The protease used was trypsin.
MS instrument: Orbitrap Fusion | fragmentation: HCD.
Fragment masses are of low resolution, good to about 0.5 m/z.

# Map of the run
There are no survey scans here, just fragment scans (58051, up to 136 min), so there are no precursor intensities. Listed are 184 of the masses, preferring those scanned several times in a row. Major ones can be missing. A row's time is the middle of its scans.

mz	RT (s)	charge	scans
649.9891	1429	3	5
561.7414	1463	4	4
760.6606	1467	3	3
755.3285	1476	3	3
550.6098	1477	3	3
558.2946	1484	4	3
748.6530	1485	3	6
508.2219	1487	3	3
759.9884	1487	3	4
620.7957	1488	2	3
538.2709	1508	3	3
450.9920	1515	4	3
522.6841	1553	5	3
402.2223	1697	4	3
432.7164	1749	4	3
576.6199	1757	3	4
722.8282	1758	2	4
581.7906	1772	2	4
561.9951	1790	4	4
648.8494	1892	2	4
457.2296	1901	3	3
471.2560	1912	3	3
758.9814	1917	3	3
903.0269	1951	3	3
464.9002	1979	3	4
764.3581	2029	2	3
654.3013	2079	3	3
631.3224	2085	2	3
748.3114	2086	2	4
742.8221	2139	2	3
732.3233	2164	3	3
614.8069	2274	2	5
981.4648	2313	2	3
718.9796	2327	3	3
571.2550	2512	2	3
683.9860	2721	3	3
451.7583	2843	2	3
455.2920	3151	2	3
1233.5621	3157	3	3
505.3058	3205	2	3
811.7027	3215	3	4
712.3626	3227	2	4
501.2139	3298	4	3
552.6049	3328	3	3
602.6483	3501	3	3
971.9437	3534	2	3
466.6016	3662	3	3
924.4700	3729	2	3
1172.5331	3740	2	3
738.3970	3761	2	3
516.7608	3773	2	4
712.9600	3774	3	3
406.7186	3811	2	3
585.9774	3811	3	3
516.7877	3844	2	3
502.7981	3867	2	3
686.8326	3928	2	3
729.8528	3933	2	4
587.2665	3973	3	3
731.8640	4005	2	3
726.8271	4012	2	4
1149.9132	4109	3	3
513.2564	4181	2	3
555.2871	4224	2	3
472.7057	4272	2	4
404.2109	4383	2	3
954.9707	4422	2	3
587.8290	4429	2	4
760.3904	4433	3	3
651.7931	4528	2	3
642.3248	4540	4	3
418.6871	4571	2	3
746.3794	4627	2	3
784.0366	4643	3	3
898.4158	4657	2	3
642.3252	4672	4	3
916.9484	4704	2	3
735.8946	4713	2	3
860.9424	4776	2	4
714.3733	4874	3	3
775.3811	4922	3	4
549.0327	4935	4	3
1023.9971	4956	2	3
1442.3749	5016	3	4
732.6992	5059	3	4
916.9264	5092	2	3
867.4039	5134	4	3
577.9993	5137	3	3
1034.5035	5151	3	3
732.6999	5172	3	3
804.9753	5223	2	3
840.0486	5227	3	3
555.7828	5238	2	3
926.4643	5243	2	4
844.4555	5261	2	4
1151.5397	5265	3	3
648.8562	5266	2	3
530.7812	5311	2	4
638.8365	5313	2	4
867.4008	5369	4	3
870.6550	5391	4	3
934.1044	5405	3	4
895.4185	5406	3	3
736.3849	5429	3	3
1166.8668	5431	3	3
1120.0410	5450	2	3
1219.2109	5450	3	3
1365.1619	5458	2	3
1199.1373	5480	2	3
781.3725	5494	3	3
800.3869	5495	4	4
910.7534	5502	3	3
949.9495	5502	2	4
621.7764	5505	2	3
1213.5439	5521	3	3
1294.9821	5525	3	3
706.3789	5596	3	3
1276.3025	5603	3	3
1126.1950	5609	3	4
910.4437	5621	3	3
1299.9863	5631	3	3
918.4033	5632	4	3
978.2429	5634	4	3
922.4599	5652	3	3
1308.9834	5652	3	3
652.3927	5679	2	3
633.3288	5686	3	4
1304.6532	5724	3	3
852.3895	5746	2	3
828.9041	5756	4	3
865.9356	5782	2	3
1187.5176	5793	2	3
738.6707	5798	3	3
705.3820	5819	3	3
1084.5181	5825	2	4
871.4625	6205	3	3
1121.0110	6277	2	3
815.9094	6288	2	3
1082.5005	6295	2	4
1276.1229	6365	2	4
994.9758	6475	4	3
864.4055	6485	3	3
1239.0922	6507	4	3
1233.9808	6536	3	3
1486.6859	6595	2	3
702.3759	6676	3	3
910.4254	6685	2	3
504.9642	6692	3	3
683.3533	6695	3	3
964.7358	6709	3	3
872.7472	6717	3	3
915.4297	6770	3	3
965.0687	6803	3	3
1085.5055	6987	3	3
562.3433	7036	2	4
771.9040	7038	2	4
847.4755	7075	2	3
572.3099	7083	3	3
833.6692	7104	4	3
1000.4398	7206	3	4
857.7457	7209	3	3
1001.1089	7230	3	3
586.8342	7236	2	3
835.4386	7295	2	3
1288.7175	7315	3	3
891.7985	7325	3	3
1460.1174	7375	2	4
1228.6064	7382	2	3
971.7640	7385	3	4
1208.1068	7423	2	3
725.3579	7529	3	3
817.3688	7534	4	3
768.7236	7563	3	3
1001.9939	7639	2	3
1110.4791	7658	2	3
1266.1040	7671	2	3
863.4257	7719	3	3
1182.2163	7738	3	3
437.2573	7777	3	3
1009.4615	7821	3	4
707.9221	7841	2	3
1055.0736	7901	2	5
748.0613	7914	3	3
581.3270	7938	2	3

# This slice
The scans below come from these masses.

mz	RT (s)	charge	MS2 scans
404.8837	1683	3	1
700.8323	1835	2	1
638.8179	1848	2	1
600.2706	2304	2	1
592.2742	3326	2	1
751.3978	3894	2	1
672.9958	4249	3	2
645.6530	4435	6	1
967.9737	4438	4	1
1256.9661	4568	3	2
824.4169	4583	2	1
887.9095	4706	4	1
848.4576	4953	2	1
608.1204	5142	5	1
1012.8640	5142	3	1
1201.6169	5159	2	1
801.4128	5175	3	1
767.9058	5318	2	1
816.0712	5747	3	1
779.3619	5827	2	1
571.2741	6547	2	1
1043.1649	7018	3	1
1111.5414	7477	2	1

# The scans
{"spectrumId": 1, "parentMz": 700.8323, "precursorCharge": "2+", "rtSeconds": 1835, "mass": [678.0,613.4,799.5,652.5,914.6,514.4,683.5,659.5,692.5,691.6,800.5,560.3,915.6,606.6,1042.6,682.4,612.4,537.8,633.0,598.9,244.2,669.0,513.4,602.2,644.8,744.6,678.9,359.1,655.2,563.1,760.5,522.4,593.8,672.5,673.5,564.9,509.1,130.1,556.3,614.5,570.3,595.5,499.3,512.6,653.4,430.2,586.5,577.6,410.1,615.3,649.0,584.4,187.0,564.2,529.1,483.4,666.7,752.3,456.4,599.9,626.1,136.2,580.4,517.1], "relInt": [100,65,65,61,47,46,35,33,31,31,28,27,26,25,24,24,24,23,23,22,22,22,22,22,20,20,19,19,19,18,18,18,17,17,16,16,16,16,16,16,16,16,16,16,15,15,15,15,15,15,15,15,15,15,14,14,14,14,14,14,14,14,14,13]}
Suggested sequence: GS[Formyl]GEQDWVNRPK, tentative; [Formyl]-GSGEQDWVNRPK, tentative
Explained peaks, taking the likeliest candidate: 244.2 -> y(2), 514.4 -> y(4), 613.4 -> y(5), 799.5 -> y(6), 914.6 -> y(7), 1042.6 -> y(8), 586.5 -> y(9)++, 672.5 -> y(11)++, 359.1 -> b(4), 602.2 -> b(6), 130.1 -> y(1)-NH3, 595.5 -> y(5)-H2O, 691.6 -> prec-H2O++, 614.5 -> y(5) iso1, 800.5 -> y(6) iso1, 915.6 -> y(7) iso1

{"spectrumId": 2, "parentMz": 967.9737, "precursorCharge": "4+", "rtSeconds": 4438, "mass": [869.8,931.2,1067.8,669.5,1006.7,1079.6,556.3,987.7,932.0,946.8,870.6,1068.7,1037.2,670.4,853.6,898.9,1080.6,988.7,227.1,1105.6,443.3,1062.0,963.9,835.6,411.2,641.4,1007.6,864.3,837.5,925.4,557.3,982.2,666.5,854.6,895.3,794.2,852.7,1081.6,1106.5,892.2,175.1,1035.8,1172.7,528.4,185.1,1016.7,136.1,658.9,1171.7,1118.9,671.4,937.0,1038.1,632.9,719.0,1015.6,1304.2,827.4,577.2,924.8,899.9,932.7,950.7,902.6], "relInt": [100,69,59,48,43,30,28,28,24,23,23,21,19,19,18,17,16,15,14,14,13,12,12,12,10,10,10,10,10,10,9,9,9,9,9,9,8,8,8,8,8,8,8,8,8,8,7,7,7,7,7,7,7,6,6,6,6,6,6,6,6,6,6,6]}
Suggested sequence: SFAHLLPSPEPSPEGSYVGQHSQGLGGHYADSYLKR, confident
Explained peaks: 175.1 -> y(1), 666.5 -> y(5), 852.7 -> y(7), 1015.6 -> y(8), 719.0 -> y(13)++, 895.3 -> y(16)++, 987.7 -> y(18)++, 658.9 -> y(18)+++, 1037.2 -> y(19)++, 1118.9 -> y(20)++, 794.2 -> y(22)+++, 837.5 -> y(23)+++, 869.8 -> y(24)+++, 931.2 -> y(26)+++, 1067.8 -> y(30)+++, 1105.6 -> y(31)+++, 443.3 -> b(4), 556.3 -> b(5), 669.5 -> b(6), 853.6 -> b(8), 950.7 -> b(9), 1079.6 -> b(10), 932.7 -> b(9)-H2O, 528.4 -> a(5), 641.4 -> a(6), 835.6 -> b(8)-H2O or y(7)-NH3, 898.9 -> y(25)+++ or b(17)++, 963.9 -> prec-H2O++++, 136.1 -> immonium Y, 557.3 -> b(5) iso1, 670.4 -> b(6) iso1, 854.6 -> b(8) iso1, 1080.6 -> b(10) iso1

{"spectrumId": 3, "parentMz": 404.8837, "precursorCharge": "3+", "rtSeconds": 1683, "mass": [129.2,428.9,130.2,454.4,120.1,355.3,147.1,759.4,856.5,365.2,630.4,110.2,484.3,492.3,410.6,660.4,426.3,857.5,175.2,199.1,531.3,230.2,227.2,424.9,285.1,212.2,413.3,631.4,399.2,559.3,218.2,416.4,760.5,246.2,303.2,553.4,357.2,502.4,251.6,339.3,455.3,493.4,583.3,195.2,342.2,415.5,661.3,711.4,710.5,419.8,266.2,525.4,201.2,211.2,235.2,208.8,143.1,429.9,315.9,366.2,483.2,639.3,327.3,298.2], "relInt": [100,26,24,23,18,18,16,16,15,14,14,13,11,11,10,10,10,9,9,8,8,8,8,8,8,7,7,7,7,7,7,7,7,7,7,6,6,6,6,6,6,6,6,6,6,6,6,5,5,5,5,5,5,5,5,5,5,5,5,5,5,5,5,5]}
Suggested sequence: [Formyl]-VTKPEAGHFAK, fairly confident
Explained peaks: 147.1 -> y(1), 218.2 -> y(2), 365.2 -> y(3), 502.4 -> y(4), 559.3 -> y(5), 630.4 -> y(6), 315.9 -> y(6)++, 759.4 -> y(7), 856.5 -> y(8), 428.9 -> y(8)++, 357.2 -> b(3), 454.4 -> b(4), 583.3 -> b(5), 711.4 -> b(7), 424.9 -> b(8)++, 129.2 -> y(1)-H2O, 339.3 -> b(3)-H2O, 110.2 -> immonium H, 120.1 -> immonium F, 366.2 -> y(3) iso1, 455.3 -> b(4) iso1, 631.4 -> y(6) iso1, 760.5 -> y(7) iso1, 857.5 -> y(8) iso1

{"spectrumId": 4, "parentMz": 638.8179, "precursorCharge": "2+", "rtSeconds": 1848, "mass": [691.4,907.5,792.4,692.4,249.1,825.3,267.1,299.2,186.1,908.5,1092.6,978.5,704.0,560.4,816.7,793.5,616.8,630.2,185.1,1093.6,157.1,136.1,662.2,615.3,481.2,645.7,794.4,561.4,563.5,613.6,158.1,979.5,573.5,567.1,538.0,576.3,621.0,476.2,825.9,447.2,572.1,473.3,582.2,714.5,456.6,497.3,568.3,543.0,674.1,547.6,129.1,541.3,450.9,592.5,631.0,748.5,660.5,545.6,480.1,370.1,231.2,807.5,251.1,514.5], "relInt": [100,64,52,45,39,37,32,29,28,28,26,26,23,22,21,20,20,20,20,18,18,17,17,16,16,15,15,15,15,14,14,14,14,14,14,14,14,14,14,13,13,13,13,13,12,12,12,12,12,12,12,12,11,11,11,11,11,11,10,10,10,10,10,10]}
Suggested sequence: IANADTPGYQAR, confident
Explained peaks: 691.4 -> y(6), 792.4 -> y(7), 907.5 -> y(8), 978.5 -> y(9), 1092.6 -> y(10), 185.1 -> b(2), 299.2 -> b(3), 576.3 -> y(5)-H2O, 157.1 -> y(1)-H2O or a(2), 136.1 -> immonium Y, 692.4 -> y(6) iso1, 793.5 -> y(7) iso1, 908.5 -> y(8) iso1, 979.5 -> y(9) iso1, 1093.6 -> y(10) iso1

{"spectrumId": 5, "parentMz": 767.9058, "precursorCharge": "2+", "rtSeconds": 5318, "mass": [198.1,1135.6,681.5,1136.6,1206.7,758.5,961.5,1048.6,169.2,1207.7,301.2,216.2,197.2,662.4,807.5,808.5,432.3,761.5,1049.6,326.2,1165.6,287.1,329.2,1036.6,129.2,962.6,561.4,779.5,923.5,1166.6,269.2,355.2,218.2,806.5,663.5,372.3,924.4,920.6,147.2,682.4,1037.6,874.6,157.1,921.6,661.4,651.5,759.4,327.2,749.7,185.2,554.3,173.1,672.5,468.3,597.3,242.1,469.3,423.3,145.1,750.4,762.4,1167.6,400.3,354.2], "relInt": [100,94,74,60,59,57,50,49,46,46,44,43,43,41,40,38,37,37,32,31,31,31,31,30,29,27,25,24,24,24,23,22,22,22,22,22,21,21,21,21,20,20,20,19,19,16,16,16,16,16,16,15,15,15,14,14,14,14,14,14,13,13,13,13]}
Suggested sequence: GSAIASSSLVTEWVK, confident
Explained peaks: 147.2 -> y(1), 432.3 -> y(3), 561.4 -> y(4), 662.4 -> y(5), 761.5 -> y(6), 874.6 -> y(7), 961.5 -> y(8), 1048.6 -> y(9), 1135.6 -> y(10), 1206.7 -> y(11), 145.1 -> b(2), 216.2 -> b(3), 329.2 -> b(4), 400.3 -> b(5), 661.4 -> b(8), 129.2 -> y(1)-H2O, 198.1 -> b(3)-H2O, 301.2 -> a(4), 372.3 -> a(5), 663.5 -> y(5) iso1, 762.4 -> y(6) iso1, 962.6 -> y(8) iso1, 1049.6 -> y(9) iso1, 1136.6 -> y(10) iso1, 1207.7 -> y(11) iso1

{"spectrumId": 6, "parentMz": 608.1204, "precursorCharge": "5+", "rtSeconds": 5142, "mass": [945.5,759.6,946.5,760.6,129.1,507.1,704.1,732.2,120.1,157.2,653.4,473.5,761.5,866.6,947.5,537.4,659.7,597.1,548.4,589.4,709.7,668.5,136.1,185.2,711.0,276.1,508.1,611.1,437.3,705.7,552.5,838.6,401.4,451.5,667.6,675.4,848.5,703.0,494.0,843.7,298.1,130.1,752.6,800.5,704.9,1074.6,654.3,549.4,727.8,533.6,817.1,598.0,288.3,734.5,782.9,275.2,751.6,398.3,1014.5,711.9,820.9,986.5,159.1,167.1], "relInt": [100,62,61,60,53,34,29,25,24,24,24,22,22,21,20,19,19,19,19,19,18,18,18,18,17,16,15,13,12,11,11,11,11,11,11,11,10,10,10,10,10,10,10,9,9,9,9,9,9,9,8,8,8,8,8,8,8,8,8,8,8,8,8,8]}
Suggested sequence: LAQQHIEGHYQVDPSLFKPNADFLLR, confident
Explained peaks: 288.3 -> y(2), 401.4 -> y(3), 548.4 -> y(4), 734.5 -> y(6), 848.5 -> y(7), 945.5 -> y(8), 473.5 -> y(8)++, 537.4 -> y(9)++, 611.1 -> y(10)++, 667.6 -> y(11)++, 711.0 -> y(12)++, 759.6 -> y(13)++, 817.1 -> y(14)++, 866.6 -> y(15)++, 675.4 -> y(17)+++, 782.9 -> y(20)+++, 185.2 -> b(2), 1014.5 -> b(9), 589.4 -> b(10)++, 653.4 -> b(11)++, 703.0 -> b(12)++, 167.1 -> b(2)-H2O, 986.5 -> a(9), 120.1 -> immonium F, 136.1 -> immonium Y, 549.4 -> y(4) iso1, 946.5 -> y(8) iso1

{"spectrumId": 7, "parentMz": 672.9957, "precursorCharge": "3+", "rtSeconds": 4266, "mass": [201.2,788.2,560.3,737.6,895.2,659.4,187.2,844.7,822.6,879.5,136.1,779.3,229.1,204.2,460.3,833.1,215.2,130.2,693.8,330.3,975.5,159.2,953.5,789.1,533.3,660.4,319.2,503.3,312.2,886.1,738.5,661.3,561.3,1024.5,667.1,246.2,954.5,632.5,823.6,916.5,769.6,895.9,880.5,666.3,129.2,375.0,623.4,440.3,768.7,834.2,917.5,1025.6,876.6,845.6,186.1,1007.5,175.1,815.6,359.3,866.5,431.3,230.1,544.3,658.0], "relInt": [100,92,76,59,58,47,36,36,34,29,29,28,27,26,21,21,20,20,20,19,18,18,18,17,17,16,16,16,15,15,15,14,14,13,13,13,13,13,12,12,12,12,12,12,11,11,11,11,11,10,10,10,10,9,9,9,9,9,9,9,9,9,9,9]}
Suggested sequence: DITLTSTCEHHFVTIDGK, fairly confident
Explained peaks: 204.2 -> y(2), 319.2 -> y(3), 533.3 -> y(5), 632.5 -> y(6), 916.5 -> y(8), 737.6 -> y(13)++, 788.2 -> y(14)++, 844.7 -> y(15)++, 895.2 -> y(16)++, 229.1 -> b(2), 330.3 -> b(3), 544.3 -> b(5), 129.2 -> y(1)-H2O, 130.2 -> y(1)-NH3, 186.1 -> y(2)-H2O, 201.2 -> a(2), 667.1 -> prec-H2O+++

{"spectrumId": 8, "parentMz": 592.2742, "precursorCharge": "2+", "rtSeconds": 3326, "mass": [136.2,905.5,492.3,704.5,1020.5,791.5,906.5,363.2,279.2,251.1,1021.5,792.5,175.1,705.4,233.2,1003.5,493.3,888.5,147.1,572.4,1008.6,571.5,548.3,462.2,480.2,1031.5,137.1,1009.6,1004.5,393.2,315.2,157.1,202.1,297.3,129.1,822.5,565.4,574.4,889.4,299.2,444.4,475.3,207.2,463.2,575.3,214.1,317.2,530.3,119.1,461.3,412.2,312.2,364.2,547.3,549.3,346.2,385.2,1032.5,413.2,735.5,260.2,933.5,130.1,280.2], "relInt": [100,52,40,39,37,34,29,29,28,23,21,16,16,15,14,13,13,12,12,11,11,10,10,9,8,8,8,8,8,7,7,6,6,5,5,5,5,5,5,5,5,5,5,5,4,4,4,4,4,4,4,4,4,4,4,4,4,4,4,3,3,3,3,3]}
Suggested sequence: YDNSLVEGMR, confident
Explained peaks: 175.1 -> y(1), 363.2 -> y(3), 492.3 -> y(4), 704.5 -> y(6), 791.5 -> y(7), 905.5 -> y(8), 1020.5 -> y(9), 279.2 -> b(2), 393.2 -> b(3), 480.2 -> b(4), 157.1 -> y(1)-H2O, 346.2 -> y(3)-NH3, 475.3 -> y(4)-NH3, 574.4 -> y(5)-NH3, 888.5 -> y(8)-NH3, 1003.5 -> y(9)-NH3, 462.2 -> b(4)-H2O, 251.1 -> a(2), 364.2 -> y(3) iso1, 493.3 -> y(4) iso1, 705.4 -> y(6) iso1, 792.5 -> y(7) iso1, 889.4 -> y(8)-NH3 iso1, 906.5 -> y(8) iso1, 1004.5 -> y(9)-NH3 iso1, 1021.5 -> y(9) iso1

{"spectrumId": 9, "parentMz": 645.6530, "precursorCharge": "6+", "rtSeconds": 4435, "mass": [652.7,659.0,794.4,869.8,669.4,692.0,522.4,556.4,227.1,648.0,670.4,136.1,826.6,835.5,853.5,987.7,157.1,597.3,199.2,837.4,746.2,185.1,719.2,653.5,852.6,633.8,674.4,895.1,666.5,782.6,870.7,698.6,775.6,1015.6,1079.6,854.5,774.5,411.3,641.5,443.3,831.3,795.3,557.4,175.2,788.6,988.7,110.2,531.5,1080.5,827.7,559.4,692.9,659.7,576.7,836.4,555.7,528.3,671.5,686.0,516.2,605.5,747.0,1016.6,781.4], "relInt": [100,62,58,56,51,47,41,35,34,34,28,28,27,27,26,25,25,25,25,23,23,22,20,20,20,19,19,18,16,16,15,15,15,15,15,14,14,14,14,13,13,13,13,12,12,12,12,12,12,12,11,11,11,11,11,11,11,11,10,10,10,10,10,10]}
The same neutral mass as scan 2, in a different charge state and at about the same time. Shared peaks include that scan's y(8), y(13)++, y(16)++, y(18)++, y(18)+++, y(22)+++, y(23)+++ and y(24)+++.
Suggested sequence: SFAHLLPSPEPSPEGSYVGQHSQGLGGHYADSYLKR, confident
Explained peaks: 175.2 -> y(1), 666.5 -> y(5), 781.4 -> y(6), 852.6 -> y(7), 1015.6 -> y(8), 605.5 -> y(10)++, 719.2 -> y(13)++, 826.6 -> y(15)++, 895.1 -> y(16)++, 987.7 -> y(18)++, 659.0 -> y(18)+++, 692.0 -> y(19)+++, 794.4 -> y(22)+++, 837.4 -> y(23)+++, 869.8 -> y(24)+++, 443.3 -> b(4), 556.4 -> b(5), 669.4 -> b(6), 853.5 -> b(8), 1079.6 -> b(10), 157.1 -> y(1)-H2O, 835.5 -> b(8)-H2O or y(7)-NH3, 110.2 -> immonium H, 136.1 -> immonium Y, 557.4 -> b(5) iso1, 670.4 -> b(6) iso1, 854.5 -> b(8) iso1, 1016.6 -> y(8) iso1, 1080.5 -> b(10) iso1

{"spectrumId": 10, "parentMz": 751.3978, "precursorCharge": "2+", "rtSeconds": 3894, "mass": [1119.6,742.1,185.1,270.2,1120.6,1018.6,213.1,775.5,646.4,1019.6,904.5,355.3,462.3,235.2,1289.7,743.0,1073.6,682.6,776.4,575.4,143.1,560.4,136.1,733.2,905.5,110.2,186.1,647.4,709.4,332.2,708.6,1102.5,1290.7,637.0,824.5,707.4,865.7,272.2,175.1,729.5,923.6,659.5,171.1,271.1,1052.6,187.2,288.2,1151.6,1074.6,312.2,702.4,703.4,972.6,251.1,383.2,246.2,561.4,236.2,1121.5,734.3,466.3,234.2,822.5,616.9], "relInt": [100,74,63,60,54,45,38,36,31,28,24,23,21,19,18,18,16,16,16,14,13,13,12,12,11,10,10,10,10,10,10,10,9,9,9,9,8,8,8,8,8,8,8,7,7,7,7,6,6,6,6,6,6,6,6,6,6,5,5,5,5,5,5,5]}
Suggested sequence: VIGITNEEAIS[Formyl]TAR, tentative; VIGITNEEAIST[Formyl]AR, doubtful
Explained peaks, taking the likeliest candidate: 175.1 -> y(1), 246.2 -> y(2), 462.3 -> y(4), 575.4 -> y(5), 646.4 -> y(6), 775.5 -> y(7), 904.5 -> y(8), 1018.6 -> y(9), 1119.6 -> y(10), 560.4 -> y(10)++, 616.9 -> y(11)++, 1289.7 -> y(12), 213.1 -> b(2), 270.2 -> b(3), 383.2 -> b(4), 1102.5 -> y(10)-NH3, 466.3 -> b(5)-H2O, 709.4 -> b(7)-H2O, 185.1 -> a(2), 355.3 -> a(4), 742.1 -> prec-H2O++, 647.4 -> y(6) iso1, 776.4 -> y(7) iso1, 905.5 -> y(8) iso1, 1019.6 -> y(9) iso1, 1120.6 -> y(10) iso1, 1290.7 -> y(12) iso1

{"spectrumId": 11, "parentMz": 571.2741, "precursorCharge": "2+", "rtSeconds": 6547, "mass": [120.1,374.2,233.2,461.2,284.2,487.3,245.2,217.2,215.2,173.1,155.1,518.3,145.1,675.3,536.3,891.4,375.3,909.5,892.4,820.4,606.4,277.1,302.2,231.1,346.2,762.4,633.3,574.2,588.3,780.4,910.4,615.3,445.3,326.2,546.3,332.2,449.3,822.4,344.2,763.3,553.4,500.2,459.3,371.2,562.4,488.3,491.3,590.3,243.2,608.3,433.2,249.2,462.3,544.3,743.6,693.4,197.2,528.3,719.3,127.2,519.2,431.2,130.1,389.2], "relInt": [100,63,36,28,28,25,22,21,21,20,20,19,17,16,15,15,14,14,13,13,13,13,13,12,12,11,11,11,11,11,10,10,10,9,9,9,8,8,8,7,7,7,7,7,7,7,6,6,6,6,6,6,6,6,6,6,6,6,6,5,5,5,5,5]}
Suggested sequence: ATEFSPFELT, confident
Explained peaks: 233.2 -> y(2), 606.4 -> y(5), 693.4 -> y(6), 173.1 -> b(2), 302.2 -> b(3), 449.3 -> b(4), 536.3 -> b(5), 633.3 -> b(6), 780.4 -> b(7), 909.5 -> b(8), 215.2 -> y(2)-H2O, 344.2 -> y(3)-H2O, 491.3 -> y(4)-H2O, 588.3 -> y(5)-H2O, 675.3 -> y(6)-H2O, 822.4 -> y(7)-H2O, 155.1 -> b(2)-H2O, 284.2 -> b(3)-H2O, 431.2 -> b(4)-H2O, 518.3 -> b(5)-H2O, 615.3 -> b(6)-H2O, 762.4 -> b(7)-H2O, 891.4 -> b(8)-H2O, 145.1 -> a(2), 562.4 -> prec-H2O++, 763.3 -> b(7)-H2O iso1, 910.4 -> b(8) iso1

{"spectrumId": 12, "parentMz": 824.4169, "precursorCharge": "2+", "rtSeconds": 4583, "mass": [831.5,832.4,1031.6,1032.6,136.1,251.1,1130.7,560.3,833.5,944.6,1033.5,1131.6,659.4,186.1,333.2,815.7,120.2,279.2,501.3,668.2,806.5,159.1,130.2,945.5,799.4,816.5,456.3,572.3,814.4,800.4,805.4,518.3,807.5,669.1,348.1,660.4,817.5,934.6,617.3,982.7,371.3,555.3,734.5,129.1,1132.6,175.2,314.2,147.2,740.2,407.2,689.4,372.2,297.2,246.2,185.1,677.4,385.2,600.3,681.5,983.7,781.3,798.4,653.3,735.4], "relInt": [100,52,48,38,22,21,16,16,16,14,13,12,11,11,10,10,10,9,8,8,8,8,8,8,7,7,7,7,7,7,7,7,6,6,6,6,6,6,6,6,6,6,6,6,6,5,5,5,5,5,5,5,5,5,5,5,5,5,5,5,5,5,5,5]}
Suggested sequence: FGQGQVSLPGGCTIGAR, fairly confident
Explained peaks: 175.2 -> y(1), 246.2 -> y(2), 677.4 -> y(7), 734.5 -> y(8), 831.5 -> y(9), 944.6 -> y(10), 1031.6 -> y(11), 1130.7 -> y(12), 333.2 -> b(3), 518.3 -> b(5), 617.3 -> b(6), 817.5 -> b(8), 659.4 -> y(7)-H2O, 814.4 -> y(9)-NH3, 501.3 -> b(5)-NH3, 600.3 -> b(6)-NH3, 799.4 -> b(8)-H2O, 815.7 -> prec-H2O++, 832.4 -> y(9) iso1, 945.5 -> y(10) iso1, 1032.6 -> y(11) iso1

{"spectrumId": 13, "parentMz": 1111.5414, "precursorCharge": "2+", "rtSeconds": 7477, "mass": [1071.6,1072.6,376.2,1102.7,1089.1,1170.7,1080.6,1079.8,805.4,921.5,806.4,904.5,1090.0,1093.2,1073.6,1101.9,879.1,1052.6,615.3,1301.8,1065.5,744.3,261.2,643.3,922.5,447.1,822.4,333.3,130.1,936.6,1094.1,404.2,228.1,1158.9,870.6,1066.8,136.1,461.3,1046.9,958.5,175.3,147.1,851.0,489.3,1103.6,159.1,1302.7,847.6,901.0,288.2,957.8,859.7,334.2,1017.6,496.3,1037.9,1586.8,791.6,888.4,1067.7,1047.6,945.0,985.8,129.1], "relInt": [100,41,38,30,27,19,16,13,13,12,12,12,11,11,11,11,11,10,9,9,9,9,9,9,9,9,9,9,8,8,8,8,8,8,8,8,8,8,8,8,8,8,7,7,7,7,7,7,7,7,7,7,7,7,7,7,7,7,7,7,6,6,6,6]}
Suggested sequence: MEDLFGEVMVPTEEVVEIR, confident
Explained peaks: 175.3 -> y(1), 288.2 -> y(2), 615.3 -> y(5), 1071.6 -> y(9), 1170.7 -> y(10), 1301.8 -> y(11), 1586.8 -> y(14), 261.2 -> b(2), 376.2 -> b(3), 489.3 -> b(4), 822.4 -> b(7), 921.5 -> b(8), 1052.6 -> b(9), 805.4 -> b(7)-NH3, 461.3 -> a(4), 1102.7 -> prec-H2O++, 922.5 -> b(8) iso1, 1072.6 -> y(9) iso1, 1302.7 -> y(11) iso1

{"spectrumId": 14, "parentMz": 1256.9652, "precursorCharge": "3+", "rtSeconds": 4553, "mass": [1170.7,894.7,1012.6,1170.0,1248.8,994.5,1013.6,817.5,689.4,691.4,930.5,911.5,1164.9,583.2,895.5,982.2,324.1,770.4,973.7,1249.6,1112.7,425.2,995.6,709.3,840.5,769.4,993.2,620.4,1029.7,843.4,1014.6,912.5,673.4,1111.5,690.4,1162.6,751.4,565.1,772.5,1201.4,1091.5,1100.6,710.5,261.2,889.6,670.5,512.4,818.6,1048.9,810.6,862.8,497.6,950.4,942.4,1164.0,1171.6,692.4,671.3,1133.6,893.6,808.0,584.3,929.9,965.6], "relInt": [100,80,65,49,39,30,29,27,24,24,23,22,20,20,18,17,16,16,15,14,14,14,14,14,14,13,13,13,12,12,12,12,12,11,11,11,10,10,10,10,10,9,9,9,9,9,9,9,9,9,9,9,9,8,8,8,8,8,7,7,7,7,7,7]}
Suggested sequence: unknown

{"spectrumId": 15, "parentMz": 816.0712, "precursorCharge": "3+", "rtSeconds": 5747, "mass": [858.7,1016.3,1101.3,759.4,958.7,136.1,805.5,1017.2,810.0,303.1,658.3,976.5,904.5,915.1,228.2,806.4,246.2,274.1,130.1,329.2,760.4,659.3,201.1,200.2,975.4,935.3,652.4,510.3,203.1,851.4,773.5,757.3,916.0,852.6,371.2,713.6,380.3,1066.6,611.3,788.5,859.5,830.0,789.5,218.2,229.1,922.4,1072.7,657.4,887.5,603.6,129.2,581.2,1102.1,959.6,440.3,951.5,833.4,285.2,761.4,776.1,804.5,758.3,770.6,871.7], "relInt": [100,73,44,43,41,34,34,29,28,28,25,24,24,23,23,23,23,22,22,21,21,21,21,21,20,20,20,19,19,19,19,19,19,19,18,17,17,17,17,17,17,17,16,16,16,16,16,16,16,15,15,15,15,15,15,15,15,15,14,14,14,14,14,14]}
Suggested sequence: MNGLDSIGLTLQHDDAIAAYEAK, confident
Explained peaks: 218.2 -> y(2), 510.3 -> y(4), 581.2 -> y(5), 652.4 -> y(6), 951.5 -> y(9), 1066.6 -> y(10), 773.5 -> y(14)++, 830.0 -> y(15)++, 858.7 -> y(16)++, 915.1 -> y(17)++, 958.7 -> y(18)++, 1016.3 -> y(19)++, 1072.7 -> y(20)++, 1101.3 -> y(21)++, 246.2 -> b(2), 303.1 -> b(3), 788.5 -> b(8), 129.2 -> y(1)-H2O, 130.1 -> y(1)-NH3, 201.1 -> y(2)-NH3, 329.2 -> y(3)-H2O, 228.2 -> b(2)-H2O, 285.2 -> b(3)-H2O, 136.1 -> immonium Y

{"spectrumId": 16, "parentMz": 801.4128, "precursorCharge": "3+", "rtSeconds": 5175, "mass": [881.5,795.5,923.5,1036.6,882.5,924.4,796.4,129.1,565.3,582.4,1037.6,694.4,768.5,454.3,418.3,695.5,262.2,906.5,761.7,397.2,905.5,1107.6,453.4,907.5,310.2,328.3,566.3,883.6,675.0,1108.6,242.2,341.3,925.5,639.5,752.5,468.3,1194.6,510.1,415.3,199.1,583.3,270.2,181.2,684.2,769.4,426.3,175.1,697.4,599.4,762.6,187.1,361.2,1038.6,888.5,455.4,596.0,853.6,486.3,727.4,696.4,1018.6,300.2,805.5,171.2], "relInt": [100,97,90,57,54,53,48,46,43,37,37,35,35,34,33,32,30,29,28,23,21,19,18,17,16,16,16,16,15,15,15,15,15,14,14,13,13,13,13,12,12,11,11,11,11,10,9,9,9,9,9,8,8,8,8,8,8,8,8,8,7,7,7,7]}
Suggested sequence: GELKPGDALPTESALQTEFGVSR, confident
Explained peaks: 175.1 -> y(1), 262.2 -> y(2), 361.2 -> y(3), 181.2 -> y(3)++, 418.3 -> y(4), 565.3 -> y(5), 694.4 -> y(6), 795.5 -> y(7), 923.5 -> y(8), 1036.6 -> y(9), 1107.6 -> y(10), 1194.6 -> y(11), 761.7 -> y(14)++, 187.1 -> b(2), 300.2 -> b(3), 582.4 -> b(6), 697.4 -> b(7), 768.5 -> b(8), 881.5 -> b(9), 684.2 -> b(14)++, 905.5 -> y(8)-H2O, 906.5 -> y(8)-NH3, 1018.6 -> y(9)-H2O, 752.5 -> y(14)-H2O++, 596.0 -> b(12)-H2O++, 639.5 -> b(13)-H2O++, 675.0 -> b(14)-H2O++, 566.3 -> y(5) iso1, 583.3 -> b(6) iso1, 769.4 -> b(8) iso1, 796.4 -> y(7) iso1, 882.5 -> b(9) iso1, 907.5 -> y(8)-NH3 iso1, 924.4 -> y(8) iso1, 1037.6 -> y(9) iso1

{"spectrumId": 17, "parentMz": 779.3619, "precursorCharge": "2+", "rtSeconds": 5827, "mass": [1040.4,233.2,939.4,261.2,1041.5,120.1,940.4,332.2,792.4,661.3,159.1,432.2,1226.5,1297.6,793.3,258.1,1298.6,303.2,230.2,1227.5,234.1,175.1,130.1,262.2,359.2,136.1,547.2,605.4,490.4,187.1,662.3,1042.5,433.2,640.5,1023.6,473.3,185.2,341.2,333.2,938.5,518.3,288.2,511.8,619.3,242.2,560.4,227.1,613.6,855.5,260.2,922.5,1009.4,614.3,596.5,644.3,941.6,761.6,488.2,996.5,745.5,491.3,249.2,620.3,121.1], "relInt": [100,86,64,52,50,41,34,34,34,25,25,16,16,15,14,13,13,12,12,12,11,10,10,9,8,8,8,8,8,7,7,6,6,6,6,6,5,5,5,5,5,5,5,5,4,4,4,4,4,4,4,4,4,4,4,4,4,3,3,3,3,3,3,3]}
Suggested sequence: FIAWTFMNDEQR, confident
Explained peaks: 175.1 -> y(1), 303.2 -> y(2), 432.2 -> y(3), 547.2 -> y(4), 661.3 -> y(5), 792.4 -> y(6), 939.4 -> y(7), 1040.4 -> y(8), 1226.5 -> y(9), 1297.6 -> y(10), 261.2 -> b(2), 332.2 -> b(3), 518.3 -> b(4), 619.3 -> b(5), 644.3 -> y(5)-NH3, 922.5 -> y(7)-NH3, 233.2 -> a(2), 490.4 -> a(4), 159.1 -> immonium W, 433.2 -> y(3) iso1, 662.3 -> y(5) iso1, 793.3 -> y(6) iso1, 940.4 -> y(7) iso1, 1041.5 -> y(8) iso1, 1227.5 -> y(9) iso1, 1298.6 -> y(10) iso1

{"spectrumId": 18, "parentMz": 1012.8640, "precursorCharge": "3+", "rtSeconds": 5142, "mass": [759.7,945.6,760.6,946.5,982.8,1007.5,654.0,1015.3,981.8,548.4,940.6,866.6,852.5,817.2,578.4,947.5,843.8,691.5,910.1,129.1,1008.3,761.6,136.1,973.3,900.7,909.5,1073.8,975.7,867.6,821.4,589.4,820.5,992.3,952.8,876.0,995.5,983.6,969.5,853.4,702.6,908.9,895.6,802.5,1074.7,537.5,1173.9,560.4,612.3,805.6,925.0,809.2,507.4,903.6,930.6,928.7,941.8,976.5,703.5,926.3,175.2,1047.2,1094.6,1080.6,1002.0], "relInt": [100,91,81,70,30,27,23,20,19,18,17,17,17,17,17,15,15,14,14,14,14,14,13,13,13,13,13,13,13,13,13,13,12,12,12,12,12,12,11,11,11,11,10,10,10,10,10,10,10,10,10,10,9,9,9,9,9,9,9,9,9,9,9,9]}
The same neutral mass as scan 6, in a different charge state and at about the same time. The peaks in common include that scan's b(10)++, y(4), y(8), y(9)++, y(13)++, y(14)++ and y(15)++.
Suggested sequence: LAQQHIEGHYQVDPSLFKPNADFLLR, confident
Explained peaks: 175.2 -> y(1), 548.4 -> y(4), 945.6 -> y(8), 1073.8 -> y(9), 537.5 -> y(9)++, 759.7 -> y(13)++, 817.2 -> y(14)++, 866.6 -> y(15)++, 930.6 -> y(16)++, 1080.6 -> y(18)++, 1173.9 -> y(20)++, 578.4 -> b(5), 691.5 -> b(6), 820.5 -> b(7), 589.4 -> b(10)++, 809.2 -> b(14)++, 852.5 -> b(15)++, 982.8 -> b(17)++, 560.4 -> b(5)-H2O, 802.5 -> b(7)-H2O, 136.1 -> immonium Y, 946.5 -> y(8) iso1, 1074.7 -> y(9) iso1

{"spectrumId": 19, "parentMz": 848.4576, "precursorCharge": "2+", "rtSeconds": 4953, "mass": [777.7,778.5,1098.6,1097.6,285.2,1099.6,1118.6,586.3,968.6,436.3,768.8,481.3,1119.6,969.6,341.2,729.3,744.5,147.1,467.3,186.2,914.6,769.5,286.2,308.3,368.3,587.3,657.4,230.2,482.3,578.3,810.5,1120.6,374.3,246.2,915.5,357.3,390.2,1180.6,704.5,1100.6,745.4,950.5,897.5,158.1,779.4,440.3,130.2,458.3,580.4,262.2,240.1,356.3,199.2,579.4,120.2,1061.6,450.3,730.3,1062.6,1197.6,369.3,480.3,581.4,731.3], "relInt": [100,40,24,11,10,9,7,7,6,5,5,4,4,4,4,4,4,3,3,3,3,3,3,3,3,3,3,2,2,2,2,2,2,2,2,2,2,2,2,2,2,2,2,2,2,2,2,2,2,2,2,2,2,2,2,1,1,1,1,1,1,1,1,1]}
Suggested sequence: AAPPLQGFGISAPDQVK, confident
Explained peaks: 147.1 -> y(1), 246.2 -> y(2), 374.3 -> y(3), 586.3 -> y(5), 657.4 -> y(6), 744.5 -> y(7), 914.6 -> y(9), 1118.6 -> y(11), 777.7 -> y(15)++, 578.3 -> b(6), 587.3 -> y(5) iso1, 745.4 -> y(7) iso1, 915.5 -> y(9) iso1, 1119.6 -> y(11) iso1

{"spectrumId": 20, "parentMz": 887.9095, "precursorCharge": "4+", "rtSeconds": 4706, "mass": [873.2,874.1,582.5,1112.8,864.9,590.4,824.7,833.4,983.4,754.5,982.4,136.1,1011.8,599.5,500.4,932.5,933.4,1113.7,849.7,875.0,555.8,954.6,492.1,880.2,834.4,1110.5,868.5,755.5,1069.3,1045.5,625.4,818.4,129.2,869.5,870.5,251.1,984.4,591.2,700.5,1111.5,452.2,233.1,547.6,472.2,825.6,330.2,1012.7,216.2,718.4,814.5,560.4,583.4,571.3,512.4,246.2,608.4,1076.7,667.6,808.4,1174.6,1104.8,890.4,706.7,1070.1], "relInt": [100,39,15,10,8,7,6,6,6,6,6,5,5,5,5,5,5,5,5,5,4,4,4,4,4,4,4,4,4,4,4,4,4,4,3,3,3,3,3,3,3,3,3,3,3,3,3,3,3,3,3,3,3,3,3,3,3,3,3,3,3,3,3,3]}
Suggested sequence: LFNHLENNQSQSN[Deamidated]GGYPPYNVELVDENHYR, tentative; LFNHLENNQSQSNGGYPPYN[Deamidated]VELVDENHYR, doubtful
Explained peaks, taking the likeliest candidate: 718.4 -> y(5), 833.4 -> y(6), 932.5 -> y(7), 1045.5 -> y(8), 1174.6 -> y(9), 873.2 -> y(14)++, 582.5 -> y(14)+++, 1069.3 -> y(18)++, 1112.8 -> y(19)++, 512.4 -> b(4), 625.4 -> b(5), 754.5 -> b(6), 868.5 -> b(7), 982.4 -> b(8), 1110.5 -> b(9), 571.3 -> y(4)-H2O, 608.4 -> b(5)-NH3, 233.1 -> a(2), 136.1 -> immonium Y, 1111.5 -> b(9) iso1

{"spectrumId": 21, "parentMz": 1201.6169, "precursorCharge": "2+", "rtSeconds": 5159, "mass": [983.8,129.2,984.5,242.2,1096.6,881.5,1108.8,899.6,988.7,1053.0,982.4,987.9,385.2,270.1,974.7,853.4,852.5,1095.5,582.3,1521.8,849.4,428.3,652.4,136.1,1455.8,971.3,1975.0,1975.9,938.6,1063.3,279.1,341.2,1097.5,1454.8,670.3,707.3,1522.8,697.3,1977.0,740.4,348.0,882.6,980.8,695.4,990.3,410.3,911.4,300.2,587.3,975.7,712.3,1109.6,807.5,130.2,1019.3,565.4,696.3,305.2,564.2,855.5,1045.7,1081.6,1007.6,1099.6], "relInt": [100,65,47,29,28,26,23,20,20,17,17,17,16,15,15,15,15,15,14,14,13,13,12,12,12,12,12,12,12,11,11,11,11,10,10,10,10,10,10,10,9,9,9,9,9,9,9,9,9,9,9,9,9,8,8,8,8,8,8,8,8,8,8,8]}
The same neutral mass as scan 16, in a different charge state and at about the same time. Recurring here: scan 16's b(3), b(6), b(7) and b(9).
Suggested sequence: GELKPGDALPTESALQTEFGVSR, fairly confident
Explained peaks: 1521.8 -> y(14), 1975.0 -> y(19), 1108.8 -> y(21)++, 300.2 -> b(3), 428.3 -> b(4), 582.3 -> b(6), 697.3 -> b(7), 881.5 -> b(9), 1099.6 -> y(21)-H2O++, 410.3 -> b(4)-H2O, 564.2 -> b(6)-H2O, 565.4 -> y(5) or b(6)-NH3, 740.4 -> a(8) or b(15)++, 853.4 -> a(9) or y(16)++, 984.5 -> b(19)-H2O++ or b(19)-NH3++, 882.6 -> b(9) iso1, 1522.8 -> y(14) iso1, 1975.9 -> y(19) iso1

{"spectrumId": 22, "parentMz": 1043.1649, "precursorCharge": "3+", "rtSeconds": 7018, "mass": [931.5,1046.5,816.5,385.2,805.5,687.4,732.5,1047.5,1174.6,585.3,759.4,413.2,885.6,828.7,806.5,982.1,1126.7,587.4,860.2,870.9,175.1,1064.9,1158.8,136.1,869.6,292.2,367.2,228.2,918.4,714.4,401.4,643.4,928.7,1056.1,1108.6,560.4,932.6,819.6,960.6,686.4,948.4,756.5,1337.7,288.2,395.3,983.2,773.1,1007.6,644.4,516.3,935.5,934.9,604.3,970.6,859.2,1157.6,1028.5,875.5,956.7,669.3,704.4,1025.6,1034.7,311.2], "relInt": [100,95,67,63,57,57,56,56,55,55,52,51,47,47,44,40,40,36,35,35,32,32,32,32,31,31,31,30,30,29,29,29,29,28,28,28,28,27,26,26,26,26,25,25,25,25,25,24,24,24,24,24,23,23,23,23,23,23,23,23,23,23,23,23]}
Suggested sequence: not identified

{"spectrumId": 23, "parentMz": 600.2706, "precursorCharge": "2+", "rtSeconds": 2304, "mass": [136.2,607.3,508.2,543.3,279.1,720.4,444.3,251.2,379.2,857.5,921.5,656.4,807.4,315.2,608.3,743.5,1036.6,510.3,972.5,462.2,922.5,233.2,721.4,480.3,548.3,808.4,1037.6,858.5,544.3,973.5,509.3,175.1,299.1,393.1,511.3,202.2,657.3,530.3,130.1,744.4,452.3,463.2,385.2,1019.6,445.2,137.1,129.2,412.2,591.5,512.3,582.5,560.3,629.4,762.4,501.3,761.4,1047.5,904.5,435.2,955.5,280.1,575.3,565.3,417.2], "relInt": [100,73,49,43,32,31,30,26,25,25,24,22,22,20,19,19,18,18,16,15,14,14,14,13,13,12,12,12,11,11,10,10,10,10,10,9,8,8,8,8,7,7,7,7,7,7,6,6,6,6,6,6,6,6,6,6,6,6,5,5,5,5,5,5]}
Against scan 8, this peptide measures about 15.99 Da heavier. The peaks in common include that scan's b(2), b(3), b(4) and y(1). Shifted by that mass: scan 8's y(3) to 379.2, y(4) to 508.2, y(6) to 720.4, y(7) to 807.4, y(8) to 921.5.
Suggested sequence: YDNSLVEGM[Oxidation]R, confident
Explained peaks: 175.1 -> y(1), 379.2 -> y(3), 508.2 -> y(4), 607.3 -> y(5), 720.4 -> y(6), 807.4 -> y(7), 921.5 -> y(8), 1036.6 -> y(9), 279.1 -> b(2), 393.1 -> b(3), 480.3 -> b(4), 904.5 -> y(8)-NH3, 1019.6 -> y(9)-NH3, 462.2 -> b(4)-H2O, 575.3 -> b(5)-H2O, 251.2 -> a(2), 565.3 -> a(5), 591.5 -> prec-H2O++, 509.3 -> y(4) iso1, 608.3 -> y(5) iso1, 721.4 -> y(6) iso1, 808.4 -> y(7) iso1, 922.5 -> y(8) iso1, 1037.6 -> y(9) iso1

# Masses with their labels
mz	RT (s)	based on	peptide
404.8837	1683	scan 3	[Formyl]-VTKPEAGHFAK
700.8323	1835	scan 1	GS[Formyl]GEQDWVNRPK (site uncertain)
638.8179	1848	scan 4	IANADTPGYQAR
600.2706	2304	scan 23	YDNSLVEGM[Oxidation]R
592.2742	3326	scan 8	YDNSLVEGMR
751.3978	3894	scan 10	VIGITNEEAIS[Formyl]TAR (site uncertain)
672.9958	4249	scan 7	DITLTSTCEHHFVTIDGK
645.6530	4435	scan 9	SFAHLLPSPEPSPEGSYVGQHSQGLGGHYADSYLKR
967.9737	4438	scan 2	SFAHLLPSPEPSPEGSYVGQHSQGLGGHYADSYLKR
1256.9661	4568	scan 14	unknown
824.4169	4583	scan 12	FGQGQVSLPGGCTIGAR
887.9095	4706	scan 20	LFNHLENNQSQSN[Deamidated]GGYPPYNVELVDENHYR (site uncertain)
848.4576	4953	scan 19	AAPPLQGFGISAPDQVK
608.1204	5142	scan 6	LAQQHIEGHYQVDPSLFKPNADFLLR
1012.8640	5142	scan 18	LAQQHIEGHYQVDPSLFKPNADFLLR
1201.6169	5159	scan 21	GELKPGDALPTESALQTEFGVSR
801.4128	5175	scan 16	GELKPGDALPTESALQTEFGVSR
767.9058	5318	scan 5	GSAIASSSLVTEWVK
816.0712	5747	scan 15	MNGLDSIGLTLQHDDAIAAYEAK
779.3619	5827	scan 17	FIAWTFMNDEQR
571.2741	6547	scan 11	ATEFSPFELT
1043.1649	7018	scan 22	unknown
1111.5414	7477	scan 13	MEDLFGEVMVPTEEVVEIR